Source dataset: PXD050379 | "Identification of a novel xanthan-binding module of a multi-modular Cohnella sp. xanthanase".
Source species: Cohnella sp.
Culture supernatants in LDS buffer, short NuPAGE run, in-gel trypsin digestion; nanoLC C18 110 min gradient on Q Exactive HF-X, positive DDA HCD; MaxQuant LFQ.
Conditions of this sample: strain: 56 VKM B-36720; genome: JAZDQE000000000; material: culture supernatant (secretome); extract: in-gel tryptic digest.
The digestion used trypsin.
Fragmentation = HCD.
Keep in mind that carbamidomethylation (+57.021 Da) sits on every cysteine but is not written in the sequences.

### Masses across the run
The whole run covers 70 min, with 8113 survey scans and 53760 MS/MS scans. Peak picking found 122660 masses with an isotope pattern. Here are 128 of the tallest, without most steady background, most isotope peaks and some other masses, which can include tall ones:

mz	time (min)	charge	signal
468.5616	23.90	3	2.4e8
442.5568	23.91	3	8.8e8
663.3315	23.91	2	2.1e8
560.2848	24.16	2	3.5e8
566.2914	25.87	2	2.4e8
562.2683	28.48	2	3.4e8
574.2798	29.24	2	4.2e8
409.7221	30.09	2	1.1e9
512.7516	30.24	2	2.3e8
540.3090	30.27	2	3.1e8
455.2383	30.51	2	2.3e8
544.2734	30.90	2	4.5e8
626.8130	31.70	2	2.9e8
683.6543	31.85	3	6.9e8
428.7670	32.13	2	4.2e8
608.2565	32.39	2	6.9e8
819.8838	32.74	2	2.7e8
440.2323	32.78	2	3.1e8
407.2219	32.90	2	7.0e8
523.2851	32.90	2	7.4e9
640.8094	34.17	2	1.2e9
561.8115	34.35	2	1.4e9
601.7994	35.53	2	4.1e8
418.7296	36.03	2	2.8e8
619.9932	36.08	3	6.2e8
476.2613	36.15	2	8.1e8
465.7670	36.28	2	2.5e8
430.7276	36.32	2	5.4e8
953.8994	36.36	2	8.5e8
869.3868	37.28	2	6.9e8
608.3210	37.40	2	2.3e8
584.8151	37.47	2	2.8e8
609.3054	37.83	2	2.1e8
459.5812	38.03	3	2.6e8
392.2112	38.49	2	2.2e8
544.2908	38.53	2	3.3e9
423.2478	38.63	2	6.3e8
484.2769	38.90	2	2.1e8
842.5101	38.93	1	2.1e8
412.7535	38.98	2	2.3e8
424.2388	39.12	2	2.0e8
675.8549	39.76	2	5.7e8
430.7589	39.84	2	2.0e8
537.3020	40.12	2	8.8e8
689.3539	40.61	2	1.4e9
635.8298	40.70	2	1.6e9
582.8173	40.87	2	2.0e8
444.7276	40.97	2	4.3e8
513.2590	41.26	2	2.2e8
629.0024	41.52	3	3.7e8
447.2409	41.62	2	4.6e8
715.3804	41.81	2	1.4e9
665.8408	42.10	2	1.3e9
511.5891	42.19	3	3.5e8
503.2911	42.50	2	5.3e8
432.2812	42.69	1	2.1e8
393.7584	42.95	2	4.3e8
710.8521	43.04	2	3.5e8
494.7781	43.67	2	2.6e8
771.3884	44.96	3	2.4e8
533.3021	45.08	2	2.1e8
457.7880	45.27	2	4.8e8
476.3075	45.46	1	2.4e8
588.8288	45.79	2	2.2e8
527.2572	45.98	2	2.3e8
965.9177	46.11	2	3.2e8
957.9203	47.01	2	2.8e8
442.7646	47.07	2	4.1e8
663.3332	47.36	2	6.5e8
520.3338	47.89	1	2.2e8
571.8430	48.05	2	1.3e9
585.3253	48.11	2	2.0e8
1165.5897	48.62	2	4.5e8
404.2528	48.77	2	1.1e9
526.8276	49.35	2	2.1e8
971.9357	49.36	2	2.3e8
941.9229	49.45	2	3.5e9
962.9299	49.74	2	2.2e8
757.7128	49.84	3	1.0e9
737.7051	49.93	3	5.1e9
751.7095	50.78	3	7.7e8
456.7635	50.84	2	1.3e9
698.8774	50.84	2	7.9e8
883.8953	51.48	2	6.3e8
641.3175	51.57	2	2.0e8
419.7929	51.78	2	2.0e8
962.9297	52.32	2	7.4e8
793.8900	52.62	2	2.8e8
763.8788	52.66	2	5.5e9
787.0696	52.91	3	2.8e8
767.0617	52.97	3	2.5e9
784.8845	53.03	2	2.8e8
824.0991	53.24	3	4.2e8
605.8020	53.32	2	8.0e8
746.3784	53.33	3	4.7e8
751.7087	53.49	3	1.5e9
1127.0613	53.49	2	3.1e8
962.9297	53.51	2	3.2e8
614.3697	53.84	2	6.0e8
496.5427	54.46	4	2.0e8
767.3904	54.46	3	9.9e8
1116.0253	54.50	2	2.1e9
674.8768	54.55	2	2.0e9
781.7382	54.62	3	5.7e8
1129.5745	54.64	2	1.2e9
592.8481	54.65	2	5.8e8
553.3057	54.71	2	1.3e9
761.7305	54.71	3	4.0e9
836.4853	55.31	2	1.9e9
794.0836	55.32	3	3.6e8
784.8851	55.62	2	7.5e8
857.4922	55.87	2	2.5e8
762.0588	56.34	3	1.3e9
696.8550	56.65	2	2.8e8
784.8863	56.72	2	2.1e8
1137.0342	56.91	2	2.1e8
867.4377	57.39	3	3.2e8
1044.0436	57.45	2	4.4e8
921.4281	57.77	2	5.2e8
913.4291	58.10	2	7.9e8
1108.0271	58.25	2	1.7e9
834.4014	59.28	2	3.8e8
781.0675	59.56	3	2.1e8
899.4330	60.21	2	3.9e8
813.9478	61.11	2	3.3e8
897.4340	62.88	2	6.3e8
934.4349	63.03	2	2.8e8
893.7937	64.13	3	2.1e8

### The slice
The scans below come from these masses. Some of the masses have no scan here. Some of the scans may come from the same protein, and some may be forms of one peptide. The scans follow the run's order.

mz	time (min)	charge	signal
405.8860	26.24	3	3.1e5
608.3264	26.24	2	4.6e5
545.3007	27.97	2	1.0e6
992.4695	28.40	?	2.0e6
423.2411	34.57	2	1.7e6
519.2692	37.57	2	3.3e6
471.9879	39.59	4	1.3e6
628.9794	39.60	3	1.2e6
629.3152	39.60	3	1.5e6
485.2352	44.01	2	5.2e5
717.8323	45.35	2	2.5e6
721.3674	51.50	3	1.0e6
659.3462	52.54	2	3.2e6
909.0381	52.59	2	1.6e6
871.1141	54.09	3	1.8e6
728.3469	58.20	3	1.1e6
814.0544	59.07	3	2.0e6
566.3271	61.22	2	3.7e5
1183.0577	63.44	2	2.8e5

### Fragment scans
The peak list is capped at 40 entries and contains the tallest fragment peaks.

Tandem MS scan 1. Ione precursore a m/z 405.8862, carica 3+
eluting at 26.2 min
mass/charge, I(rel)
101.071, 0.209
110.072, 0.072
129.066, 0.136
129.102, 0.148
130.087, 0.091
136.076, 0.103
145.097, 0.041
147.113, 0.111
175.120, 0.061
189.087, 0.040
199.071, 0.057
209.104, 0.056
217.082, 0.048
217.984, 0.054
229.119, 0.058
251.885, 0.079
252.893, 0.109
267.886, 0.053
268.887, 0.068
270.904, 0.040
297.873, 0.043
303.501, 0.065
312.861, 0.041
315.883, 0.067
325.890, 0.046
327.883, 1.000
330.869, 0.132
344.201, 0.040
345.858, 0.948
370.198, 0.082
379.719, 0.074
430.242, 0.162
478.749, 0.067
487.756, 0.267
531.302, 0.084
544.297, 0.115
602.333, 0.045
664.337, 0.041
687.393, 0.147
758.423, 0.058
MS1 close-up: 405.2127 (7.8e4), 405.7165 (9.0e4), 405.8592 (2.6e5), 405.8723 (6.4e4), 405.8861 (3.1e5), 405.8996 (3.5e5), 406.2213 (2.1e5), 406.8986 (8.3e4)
Best match: GALDTAGVNNRK, very high, 99%
Fragment annotation: 101.071 is a2, 129.066 is b2, 129.102 is y1-H2O, 130.087 is y1-NH3, 147.113 is y1, 344.201 is y6++, 379.719 is y7++, 430.242 is y8++, 478.749 is y9-H2O++, 487.756 is y9++, 531.302 is y4, 544.297 is y10++, 687.393 is y6, 758.423 is y7

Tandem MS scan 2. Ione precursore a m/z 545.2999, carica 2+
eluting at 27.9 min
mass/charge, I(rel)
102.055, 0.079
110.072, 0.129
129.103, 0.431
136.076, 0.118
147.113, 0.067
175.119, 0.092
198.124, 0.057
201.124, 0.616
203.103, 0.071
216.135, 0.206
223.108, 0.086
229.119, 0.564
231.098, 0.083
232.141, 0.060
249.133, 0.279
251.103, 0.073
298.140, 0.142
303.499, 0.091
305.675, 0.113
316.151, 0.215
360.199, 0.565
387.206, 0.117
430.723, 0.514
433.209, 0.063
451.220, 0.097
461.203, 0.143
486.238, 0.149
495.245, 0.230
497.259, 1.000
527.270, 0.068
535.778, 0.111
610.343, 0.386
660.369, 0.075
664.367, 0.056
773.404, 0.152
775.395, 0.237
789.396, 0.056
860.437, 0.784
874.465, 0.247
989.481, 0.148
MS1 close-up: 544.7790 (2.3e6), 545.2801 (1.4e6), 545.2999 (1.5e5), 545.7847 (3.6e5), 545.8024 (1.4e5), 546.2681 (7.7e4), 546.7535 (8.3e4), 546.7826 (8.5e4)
Best match: SKVDAVVSER, high, 90%
Fragment annotation: 102.055 is imm E, 175.119 is y1, 198.124 is b2-H2O, 216.135 is b2, 660.369 is y6, 775.395 is y7, 874.465 is y8

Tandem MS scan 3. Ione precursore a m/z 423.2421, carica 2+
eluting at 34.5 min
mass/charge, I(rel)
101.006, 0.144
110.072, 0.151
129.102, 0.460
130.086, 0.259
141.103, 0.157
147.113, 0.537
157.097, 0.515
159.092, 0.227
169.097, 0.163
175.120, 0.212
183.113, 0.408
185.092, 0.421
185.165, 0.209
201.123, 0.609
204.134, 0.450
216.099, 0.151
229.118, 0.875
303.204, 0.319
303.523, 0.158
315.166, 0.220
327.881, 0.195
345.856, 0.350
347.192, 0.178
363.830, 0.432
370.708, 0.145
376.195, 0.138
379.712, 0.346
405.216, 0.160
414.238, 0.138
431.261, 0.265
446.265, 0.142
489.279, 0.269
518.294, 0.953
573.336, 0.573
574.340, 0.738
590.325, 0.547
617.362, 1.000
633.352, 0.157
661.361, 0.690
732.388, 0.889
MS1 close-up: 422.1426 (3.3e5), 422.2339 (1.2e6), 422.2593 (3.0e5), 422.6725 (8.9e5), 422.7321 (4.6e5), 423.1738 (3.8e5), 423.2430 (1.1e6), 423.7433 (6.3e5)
Best match: LDVSGAVGK, very high, 99%
Fragment annotation: 129.102 is y1-H2O, 130.086 is y1-NH3, 147.113 is y1, 157.097 is VG internal, 201.123 is a2, 204.134 is y2, 216.099 is SGA internal, 229.118 is b2, 303.204 is y3, 315.166 is VSGA internal, 414.238 is precursor-H2O++, 431.261 is y5, 518.294 is y6, 617.362 is y7, 732.388 is y8

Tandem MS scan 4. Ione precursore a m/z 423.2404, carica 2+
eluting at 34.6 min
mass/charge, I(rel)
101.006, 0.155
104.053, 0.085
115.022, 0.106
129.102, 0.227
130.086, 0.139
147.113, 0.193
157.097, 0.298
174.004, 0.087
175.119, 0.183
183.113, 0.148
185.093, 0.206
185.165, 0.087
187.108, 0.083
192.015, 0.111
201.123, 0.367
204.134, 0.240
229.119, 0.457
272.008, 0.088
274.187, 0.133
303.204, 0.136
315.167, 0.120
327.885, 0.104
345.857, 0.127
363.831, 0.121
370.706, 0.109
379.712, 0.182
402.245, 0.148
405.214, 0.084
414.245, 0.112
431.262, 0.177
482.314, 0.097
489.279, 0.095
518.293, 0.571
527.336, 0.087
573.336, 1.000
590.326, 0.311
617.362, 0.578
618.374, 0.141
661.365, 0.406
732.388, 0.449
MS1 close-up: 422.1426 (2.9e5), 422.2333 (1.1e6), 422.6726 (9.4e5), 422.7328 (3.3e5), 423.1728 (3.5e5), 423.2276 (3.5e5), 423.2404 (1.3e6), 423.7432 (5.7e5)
Same precursor as scan 3 and at about the same time. Shared peaks include that scan's b2, y1, y2, y3, y5, y6, y7 and y8.
Best match: LDVSGAVGK, very high, 99%
Fragment annotation: 129.102 is y1-H2O, 130.086 is y1-NH3, 147.113 is y1, 187.108 is y2-NH3, 201.123 is a2, 204.134 is y2, 229.119 is b2, 303.204 is y3, 315.167 is VSGA internal, 431.262 is y5, 518.293 is y6, 617.362 is y7, 732.388 is y8

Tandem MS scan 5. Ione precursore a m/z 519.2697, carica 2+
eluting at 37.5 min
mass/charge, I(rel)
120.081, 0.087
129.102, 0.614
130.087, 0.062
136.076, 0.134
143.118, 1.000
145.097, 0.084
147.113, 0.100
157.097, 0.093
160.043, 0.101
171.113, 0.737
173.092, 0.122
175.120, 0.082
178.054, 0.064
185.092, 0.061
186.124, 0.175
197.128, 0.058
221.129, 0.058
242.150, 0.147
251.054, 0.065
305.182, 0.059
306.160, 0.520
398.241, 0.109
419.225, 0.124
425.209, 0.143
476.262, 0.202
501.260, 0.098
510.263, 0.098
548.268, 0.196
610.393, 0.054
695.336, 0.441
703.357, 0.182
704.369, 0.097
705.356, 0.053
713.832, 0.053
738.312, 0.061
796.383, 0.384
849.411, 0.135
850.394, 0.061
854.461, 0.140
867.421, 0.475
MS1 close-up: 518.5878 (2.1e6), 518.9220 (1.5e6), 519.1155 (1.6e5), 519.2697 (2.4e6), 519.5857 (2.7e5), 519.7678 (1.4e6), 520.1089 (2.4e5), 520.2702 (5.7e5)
Best match: GLATFENSAK, very high, 99%
Fragment annotation: 120.081 is imm F, 129.102 is y1-H2O, 130.087 is y1-NH3, 143.118 is a2, 145.097 is AT-CO internal, 147.113 is y1, 171.113 is b2, 173.092 is AT internal, 242.150 is b3, 305.182 is y3, 419.225 is y4, 425.209 is y8-H2O++, 510.263 is precursor-H2O++, 548.268 is y5, 695.336 is y6, 796.383 is y7, 849.411 is y8-H2O, 850.394 is y8-NH3, 867.421 is y8

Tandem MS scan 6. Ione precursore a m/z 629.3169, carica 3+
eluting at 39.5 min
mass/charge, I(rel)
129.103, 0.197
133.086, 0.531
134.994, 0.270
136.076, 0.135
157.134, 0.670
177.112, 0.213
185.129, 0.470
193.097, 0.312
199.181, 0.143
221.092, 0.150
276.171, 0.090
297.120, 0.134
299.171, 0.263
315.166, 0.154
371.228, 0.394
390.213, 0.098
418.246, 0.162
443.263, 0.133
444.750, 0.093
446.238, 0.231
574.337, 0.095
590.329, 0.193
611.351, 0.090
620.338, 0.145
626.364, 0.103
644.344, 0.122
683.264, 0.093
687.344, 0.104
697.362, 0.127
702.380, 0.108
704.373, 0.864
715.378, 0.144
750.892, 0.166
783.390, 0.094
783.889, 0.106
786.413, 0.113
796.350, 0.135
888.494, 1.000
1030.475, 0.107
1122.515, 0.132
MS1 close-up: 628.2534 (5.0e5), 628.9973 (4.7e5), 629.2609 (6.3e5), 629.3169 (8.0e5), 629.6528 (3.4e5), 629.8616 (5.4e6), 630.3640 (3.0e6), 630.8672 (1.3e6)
Best match: GYVDYPHTHLPSNSLGK as its M+1 isotope, moderate, 80%
Fragment annotation: 129.103 is y1-H2O, 136.076 is imm Y, 193.097 is a2, 221.092 is b2, 644.344 is y12++, 702.380 is y7, 783.390 is y14++, 783.889 is y14++ M+1

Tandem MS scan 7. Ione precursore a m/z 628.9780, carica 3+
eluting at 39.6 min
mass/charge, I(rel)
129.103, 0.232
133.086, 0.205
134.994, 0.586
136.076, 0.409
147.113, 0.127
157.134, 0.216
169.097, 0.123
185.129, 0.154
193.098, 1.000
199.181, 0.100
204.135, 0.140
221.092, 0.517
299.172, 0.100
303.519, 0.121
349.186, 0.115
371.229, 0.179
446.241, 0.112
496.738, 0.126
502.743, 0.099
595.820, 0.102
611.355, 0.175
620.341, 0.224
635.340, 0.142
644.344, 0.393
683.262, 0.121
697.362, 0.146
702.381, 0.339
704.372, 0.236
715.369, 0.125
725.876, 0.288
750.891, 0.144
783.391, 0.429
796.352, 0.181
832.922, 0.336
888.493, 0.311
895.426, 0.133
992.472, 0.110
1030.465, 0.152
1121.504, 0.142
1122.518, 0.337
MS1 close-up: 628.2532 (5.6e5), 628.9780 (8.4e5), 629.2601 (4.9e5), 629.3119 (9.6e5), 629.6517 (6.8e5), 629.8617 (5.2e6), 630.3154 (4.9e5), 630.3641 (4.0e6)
Best match: GYVDYPHTHLPSNSLGK, very high, 99%
Fragment annotation: 129.103 is y1-H2O, 136.076 is imm Y, 147.113 is y1, 193.098 is a2, 204.135 is y2, 221.092 is b2, 595.820 is y11++, 635.340 is y12-H2O++, 644.344 is y12++, 702.381 is y7, 725.876 is y13++, 783.391 is y14++, 832.922 is y15++

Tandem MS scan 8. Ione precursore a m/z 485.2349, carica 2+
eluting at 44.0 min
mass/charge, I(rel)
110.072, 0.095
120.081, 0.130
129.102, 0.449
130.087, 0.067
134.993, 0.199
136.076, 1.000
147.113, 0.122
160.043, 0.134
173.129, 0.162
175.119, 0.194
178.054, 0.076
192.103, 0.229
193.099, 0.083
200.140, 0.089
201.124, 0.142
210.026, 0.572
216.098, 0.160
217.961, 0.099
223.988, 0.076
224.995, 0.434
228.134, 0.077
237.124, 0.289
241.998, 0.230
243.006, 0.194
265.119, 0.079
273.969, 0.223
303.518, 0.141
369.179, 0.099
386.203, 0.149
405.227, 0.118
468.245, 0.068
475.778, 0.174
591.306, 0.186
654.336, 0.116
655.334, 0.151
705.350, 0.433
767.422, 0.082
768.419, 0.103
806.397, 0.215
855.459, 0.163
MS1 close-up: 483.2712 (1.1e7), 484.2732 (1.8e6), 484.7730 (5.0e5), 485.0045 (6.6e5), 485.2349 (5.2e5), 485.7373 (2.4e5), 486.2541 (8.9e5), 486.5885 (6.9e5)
Best match: YTNWMVR, very high, 99%
Fragment annotation: 136.076 is imm Y, 175.119 is y1, 237.124 is a2, 265.119 is b2, 405.227 is y3, 591.306 is y4, 705.350 is y5, 806.397 is y6

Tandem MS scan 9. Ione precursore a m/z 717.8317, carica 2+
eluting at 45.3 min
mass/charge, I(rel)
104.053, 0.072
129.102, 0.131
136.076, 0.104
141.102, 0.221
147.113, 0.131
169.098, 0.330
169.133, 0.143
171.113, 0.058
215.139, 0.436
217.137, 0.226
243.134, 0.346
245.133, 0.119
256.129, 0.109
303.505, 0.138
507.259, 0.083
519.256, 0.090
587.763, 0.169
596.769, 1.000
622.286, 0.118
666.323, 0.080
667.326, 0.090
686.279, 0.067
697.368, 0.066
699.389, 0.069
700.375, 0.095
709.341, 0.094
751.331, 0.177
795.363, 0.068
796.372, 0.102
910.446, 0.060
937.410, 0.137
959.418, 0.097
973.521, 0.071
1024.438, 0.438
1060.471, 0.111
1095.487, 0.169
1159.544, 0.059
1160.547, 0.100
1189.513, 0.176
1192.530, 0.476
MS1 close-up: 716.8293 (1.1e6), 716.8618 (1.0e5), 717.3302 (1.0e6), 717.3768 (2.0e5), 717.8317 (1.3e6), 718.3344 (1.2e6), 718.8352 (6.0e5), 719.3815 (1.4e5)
Best match: IEPASWEDMTQK, very high, 99%
Fragment annotation: 104.053 is imm M, 129.102 is y1-H2O, 141.102 is PA-CO internal, 147.113 is y1, 169.098 is PA internal, 215.139 is a2, 243.134 is b2, 256.129 is PAS internal, 507.259 is y4, 587.763 is y10-H2O++, 596.769 is y10++, 622.286 is y5, 666.323 is b6-H2O, 686.279 is PASWED internal, 751.331 is y6, 795.363 is b7-H2O, 937.410 is y7, 1024.438 is y8, 1095.487 is y9, 1192.530 is y10

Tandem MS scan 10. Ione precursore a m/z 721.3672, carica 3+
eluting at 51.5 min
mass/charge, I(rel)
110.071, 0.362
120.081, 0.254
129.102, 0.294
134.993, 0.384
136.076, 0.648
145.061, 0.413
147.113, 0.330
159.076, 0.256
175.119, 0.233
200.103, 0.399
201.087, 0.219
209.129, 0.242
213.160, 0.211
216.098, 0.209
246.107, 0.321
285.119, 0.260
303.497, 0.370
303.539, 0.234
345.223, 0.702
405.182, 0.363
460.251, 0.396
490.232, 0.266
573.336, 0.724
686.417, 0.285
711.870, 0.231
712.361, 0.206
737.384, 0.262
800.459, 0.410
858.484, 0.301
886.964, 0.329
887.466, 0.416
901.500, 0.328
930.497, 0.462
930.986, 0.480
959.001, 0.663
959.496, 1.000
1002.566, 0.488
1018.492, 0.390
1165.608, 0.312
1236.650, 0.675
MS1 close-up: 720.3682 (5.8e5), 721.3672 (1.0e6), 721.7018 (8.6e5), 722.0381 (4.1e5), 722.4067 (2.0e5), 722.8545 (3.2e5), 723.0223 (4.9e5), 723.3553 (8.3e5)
Best match: SGTGSGGSVHVAYTTNLLDGLR, very high, 99%
Fragment annotation: 110.071 is imm H, 136.076 is imm Y, 145.061 is b2, 159.076 is GT internal, 175.119 is y1, 216.098 is TN internal, 246.107 is b3, 285.119 is b4-H2O, 345.223 is y3, 405.182 is b10-H2O++, 460.251 is y4, 490.232 is b12-H2O++, 573.336 is y5, 686.417 is y6, 800.459 is y7, 886.964 is y17++, 887.466 is y17++ M+1, 901.500 is y8, 930.497 is y18++, 959.001 is y19++, 959.496 is y19++ M+1, 1002.566 is y9, 1165.608 is y10, 1236.650 is y11

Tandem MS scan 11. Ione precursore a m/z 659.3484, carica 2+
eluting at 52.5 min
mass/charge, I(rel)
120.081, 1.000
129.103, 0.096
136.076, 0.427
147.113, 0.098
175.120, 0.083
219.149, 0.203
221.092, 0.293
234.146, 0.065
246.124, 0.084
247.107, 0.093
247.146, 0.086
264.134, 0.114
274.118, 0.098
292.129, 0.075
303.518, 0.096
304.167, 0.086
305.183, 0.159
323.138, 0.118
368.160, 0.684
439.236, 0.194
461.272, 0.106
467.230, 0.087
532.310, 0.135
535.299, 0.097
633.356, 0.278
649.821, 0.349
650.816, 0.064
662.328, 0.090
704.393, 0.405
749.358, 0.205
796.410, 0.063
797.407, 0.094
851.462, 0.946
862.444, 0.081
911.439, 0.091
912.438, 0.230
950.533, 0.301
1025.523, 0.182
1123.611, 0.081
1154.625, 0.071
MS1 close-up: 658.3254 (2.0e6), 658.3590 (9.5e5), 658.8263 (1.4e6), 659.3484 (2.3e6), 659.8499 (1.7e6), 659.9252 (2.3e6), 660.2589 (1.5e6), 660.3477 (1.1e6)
Best match: YGFVFATAGVASK, very high, 99%
Fragment annotation: 120.081 is imm F, 129.103 is y1-H2O, 136.076 is imm Y, 147.113 is y1, 219.149 is FV-CO internal, 221.092 is b2, 234.146 is y2, 247.146 is FV internal, 304.167 is GFV internal, 305.183 is y3, 368.160 is b3, 439.236 is a4, 461.272 is y5, 467.230 is b4, 532.310 is y6, 633.356 is y7, 704.393 is y8, 851.462 is y9, 950.533 is y10, 1154.625 is y12

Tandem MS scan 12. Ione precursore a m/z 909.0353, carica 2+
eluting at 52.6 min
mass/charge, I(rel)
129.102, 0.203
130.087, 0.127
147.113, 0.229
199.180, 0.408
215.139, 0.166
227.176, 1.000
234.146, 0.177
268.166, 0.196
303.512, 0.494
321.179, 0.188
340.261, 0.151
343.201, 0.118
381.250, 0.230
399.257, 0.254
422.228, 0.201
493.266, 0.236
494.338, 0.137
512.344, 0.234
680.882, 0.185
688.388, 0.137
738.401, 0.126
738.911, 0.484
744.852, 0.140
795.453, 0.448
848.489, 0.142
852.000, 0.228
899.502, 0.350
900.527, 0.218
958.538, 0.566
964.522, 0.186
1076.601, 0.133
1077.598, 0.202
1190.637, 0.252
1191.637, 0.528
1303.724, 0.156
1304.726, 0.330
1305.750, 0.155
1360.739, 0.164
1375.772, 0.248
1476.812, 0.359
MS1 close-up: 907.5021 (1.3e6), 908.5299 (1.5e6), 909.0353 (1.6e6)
Best match: ILLTAGAEKAEGLAAFLK as its M+1 isotope, high, 90%
Fragment annotation: 129.102 is y1-H2O, 130.087 is y1-NH3, 147.113 is y1, 199.180 is a2, 215.139 is LT internal, 227.176 is b2, 340.261 is b3, 343.201 is LTAG internal, 494.338 is b5-H2O, 512.344 is b5, 688.388 is y14++, 738.911 is y15++, 795.453 is y16++, 848.489 is y8, 852.000 is y17++, 1304.726 is y13, 1375.772 is y14, 1476.812 is y15

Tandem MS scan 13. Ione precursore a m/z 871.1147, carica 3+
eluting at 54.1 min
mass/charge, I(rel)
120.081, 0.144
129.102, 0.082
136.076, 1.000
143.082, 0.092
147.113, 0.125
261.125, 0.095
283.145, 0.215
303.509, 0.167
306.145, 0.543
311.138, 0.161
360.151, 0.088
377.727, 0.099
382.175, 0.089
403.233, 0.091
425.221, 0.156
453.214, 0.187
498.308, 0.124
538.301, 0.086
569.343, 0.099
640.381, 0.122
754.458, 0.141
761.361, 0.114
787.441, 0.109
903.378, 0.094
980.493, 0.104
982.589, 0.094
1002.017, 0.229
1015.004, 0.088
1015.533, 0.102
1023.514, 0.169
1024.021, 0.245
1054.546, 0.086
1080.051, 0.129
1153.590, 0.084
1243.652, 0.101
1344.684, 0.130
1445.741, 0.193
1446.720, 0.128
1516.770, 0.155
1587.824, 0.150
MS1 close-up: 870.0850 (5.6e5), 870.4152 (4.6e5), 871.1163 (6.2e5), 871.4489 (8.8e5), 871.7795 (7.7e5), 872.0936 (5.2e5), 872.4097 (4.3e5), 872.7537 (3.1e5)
Best match: AAYFLSSGQVAATTNNDLFAAHITK, very high, 99%
Fragment annotation: 120.081 is imm F, 129.102 is y1-H2O, 136.076 is imm Y, 143.082 is b2, 147.113 is y1, 283.145 is YF-CO internal, 306.145 is b3, 311.138 is YF internal, 360.151 is SSGQ internal, 382.175 is AYF internal, 403.233 is LFAA internal, 425.221 is a4, 453.214 is b4, 498.308 is y4, 569.343 is y5, 640.381 is y6, 787.441 is y7, 1015.004 is y20-NH3++, 1023.514 is y20++, 1024.021 is y20++ M+1, 1080.051 is y21++, 1153.590 is y22++, 1243.652 is y11, 1344.684 is y12, 1445.741 is y13, 1516.770 is y14, 1587.824 is y15

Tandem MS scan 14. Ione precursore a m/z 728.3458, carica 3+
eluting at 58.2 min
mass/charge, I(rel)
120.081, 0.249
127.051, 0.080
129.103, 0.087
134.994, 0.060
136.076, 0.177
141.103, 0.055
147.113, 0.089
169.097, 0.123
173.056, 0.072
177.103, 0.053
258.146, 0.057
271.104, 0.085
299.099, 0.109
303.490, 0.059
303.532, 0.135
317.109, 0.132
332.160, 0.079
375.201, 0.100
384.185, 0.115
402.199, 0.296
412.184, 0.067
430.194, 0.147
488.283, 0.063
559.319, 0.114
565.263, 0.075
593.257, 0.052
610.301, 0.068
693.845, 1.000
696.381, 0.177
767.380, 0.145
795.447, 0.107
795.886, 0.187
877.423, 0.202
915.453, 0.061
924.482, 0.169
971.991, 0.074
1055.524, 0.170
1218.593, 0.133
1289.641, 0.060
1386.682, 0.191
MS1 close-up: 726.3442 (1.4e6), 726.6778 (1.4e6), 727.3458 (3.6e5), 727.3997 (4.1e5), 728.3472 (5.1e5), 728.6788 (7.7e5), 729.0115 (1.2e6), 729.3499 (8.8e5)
Best match: N(+0.98)GSGLYGFPAYMEVHALGGNK, very high, 98%
Fragment annotation: 120.081 is imm F, 129.103 is y1-H2O, 136.076 is imm Y, 141.103 is PA-CO internal, 147.113 is y1, 169.097 is PA internal, 173.056 is b2, 258.146 is SGL internal, 299.099 is b4-H2O, 317.109 is b4, 332.160 is PAY internal, 375.201 is y4, 402.199 is a5, 412.184 is b5-H2O, 430.194 is b5, 488.283 is y5, 559.319 is y6, 565.263 is a6, 593.257 is b6, 693.845 is y13++, 696.381 is y7, 767.380 is y14++, 795.447 is y8, 795.886 is y15++, 877.423 is y16++, 924.482 is y9, 1055.524 is y10, 1218.593 is y11, 1289.641 is y12, 1386.682 is y13

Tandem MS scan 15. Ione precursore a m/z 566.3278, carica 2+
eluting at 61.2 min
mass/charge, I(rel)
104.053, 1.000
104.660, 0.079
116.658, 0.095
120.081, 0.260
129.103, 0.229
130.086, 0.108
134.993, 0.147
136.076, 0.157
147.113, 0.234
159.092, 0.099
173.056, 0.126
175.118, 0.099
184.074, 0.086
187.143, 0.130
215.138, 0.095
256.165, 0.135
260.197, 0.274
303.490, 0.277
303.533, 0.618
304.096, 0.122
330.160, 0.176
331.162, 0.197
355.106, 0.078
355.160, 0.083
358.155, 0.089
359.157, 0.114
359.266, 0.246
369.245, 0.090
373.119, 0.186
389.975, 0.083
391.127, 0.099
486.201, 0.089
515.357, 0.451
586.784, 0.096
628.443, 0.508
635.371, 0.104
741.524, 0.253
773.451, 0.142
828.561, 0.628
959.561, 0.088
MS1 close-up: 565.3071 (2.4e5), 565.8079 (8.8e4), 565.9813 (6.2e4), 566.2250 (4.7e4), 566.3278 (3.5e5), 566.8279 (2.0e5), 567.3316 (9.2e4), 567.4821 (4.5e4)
Best match: DGMSLIGVVLK, very high, 99%
Fragment annotation: 104.053 is imm M, 129.103 is y1-H2O, 130.086 is y1-NH3, 147.113 is y1, 173.056 is b2, 256.165 is GVV internal, 260.197 is y2, 304.096 is b3, 359.266 is y3, 373.119 is b4-H2O, 391.127 is b4, 486.201 is b5-H2O, 515.357 is y5, 628.443 is y6, 741.524 is y7, 828.561 is y8

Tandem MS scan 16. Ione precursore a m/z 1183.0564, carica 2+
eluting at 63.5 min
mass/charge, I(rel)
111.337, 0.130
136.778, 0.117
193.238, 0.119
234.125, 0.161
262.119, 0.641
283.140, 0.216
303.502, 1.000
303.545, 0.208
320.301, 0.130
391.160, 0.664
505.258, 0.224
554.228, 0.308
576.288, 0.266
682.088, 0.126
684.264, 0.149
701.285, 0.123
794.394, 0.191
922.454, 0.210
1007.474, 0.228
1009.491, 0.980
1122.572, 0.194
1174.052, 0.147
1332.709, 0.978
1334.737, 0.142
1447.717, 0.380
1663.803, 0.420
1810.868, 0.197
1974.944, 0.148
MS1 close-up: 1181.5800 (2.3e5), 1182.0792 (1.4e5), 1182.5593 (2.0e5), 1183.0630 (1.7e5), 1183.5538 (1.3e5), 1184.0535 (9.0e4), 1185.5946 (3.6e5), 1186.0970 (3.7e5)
Best match: NFEYFSEDPLISGAFAAACVR as its M+1 isotope, very high, 99%
Fragment annotation: 234.125 is a2, 262.119 is b2, 391.160 is b3, 505.258 is y4, 554.228 is b4, 576.288 is y5, 684.264 is b5-NH3, 701.285 is b5, 794.394 is y7, 922.454 is y9, 1009.491 is y10, 1122.572 is y11, 1174.052 is precursor-NH3++, 1332.709 is y13, 1447.717 is y14, 1663.803 is y16, 1810.868 is y17

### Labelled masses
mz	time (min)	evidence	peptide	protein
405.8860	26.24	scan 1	GALDTAGVNNRK	rpsL
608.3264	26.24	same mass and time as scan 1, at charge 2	GALDTAGVNNRK	rpsL
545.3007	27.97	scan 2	SKVDAVVSER	Glycoside hydrolase family 3 C-terminal domain-containing protein (A0ABT6TUG4)
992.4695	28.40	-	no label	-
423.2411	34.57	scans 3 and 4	LDVSGAVGK	hslO
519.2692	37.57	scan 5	GLATFENSAK	Extracellular solute-binding protein (A0ABT6TP85)
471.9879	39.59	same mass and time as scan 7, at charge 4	GYVDYPHTHLPSNSLGK	hslO
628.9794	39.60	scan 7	GYVDYPHTHLPSNSLGK	hslO
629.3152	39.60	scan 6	GYVDYPHTHLPSNSLGK as its M+1 isotope (uncertain)	hslO, if the peptide is right
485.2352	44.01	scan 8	YTNWMVR	Glycoside hydrolase family 3 C-terminal domain-containing protein (A0ABT6TUG4)
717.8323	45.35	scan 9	IEPASWEDMTQK	Extracellular solute-binding protein (A0ABT6TP85)
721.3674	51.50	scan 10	SGTGSGGSVHVAYTTNLLDGLR	Glycoside hydrolase family 3 C-terminal domain-containing protein (A0ABT6TUG4)
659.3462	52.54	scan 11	YGFVFATAGVASK	Extracellular solute-binding protein (A0ABT6TP85)
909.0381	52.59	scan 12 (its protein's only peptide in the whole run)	ILLTAGAEKAEGLAAFLK as its M+1 isotope	purL (rests on one peptide)
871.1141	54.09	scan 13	AAYFLSSGQVAATTNNDLFAAHITK	Extracellular solute-binding protein (A0ABT6TP85)
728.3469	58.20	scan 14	N(+0.98)GSGLYGFPAYMEVHALGGNK	Extracellular solute-binding protein (A0ABT6TP85)
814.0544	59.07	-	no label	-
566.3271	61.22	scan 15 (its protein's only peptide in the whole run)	DGMSLIGVVLK	D-alanyl-D-alanine carboxypeptidase family protein (A0ABT6TGU3) (rests on one peptide)
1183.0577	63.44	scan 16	NFEYFSEDPLISGAFAAACVR as its M+1 isotope	Glycoside hydrolase family 3 C-terminal domain-containing protein (A0ABT6TUG4)

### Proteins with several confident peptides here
- Scans 2, 8, 10 and 16: 4 peptides of Glycoside hydrolase family 3 C-terminal domain-containing protein (KB449_33230, A0ABT6TUG4, Cohnella hashimotonis). These scans cover residues 56-77, 613-633, 657-666 and 742-748 of its 931 residues.
- Scans 3, 4 and 7: 2 peptides of 33 kDa chaperonin (hslO, A0ABT6TR77, Cohnella hashimotonis). These scans cover residues 88-113 of its 292 residues. Scan 6 may belong here too.
- Scans 5, 9, 11, 13 and 14: 5 peptides of Extracellular solute-binding protein (KB449_27180, A0ABT6TP85, Cohnella hashimotonis). These scans cover residues 91-102, 157-177, 218-230, 302-311 and 375-399 of its 487 residues.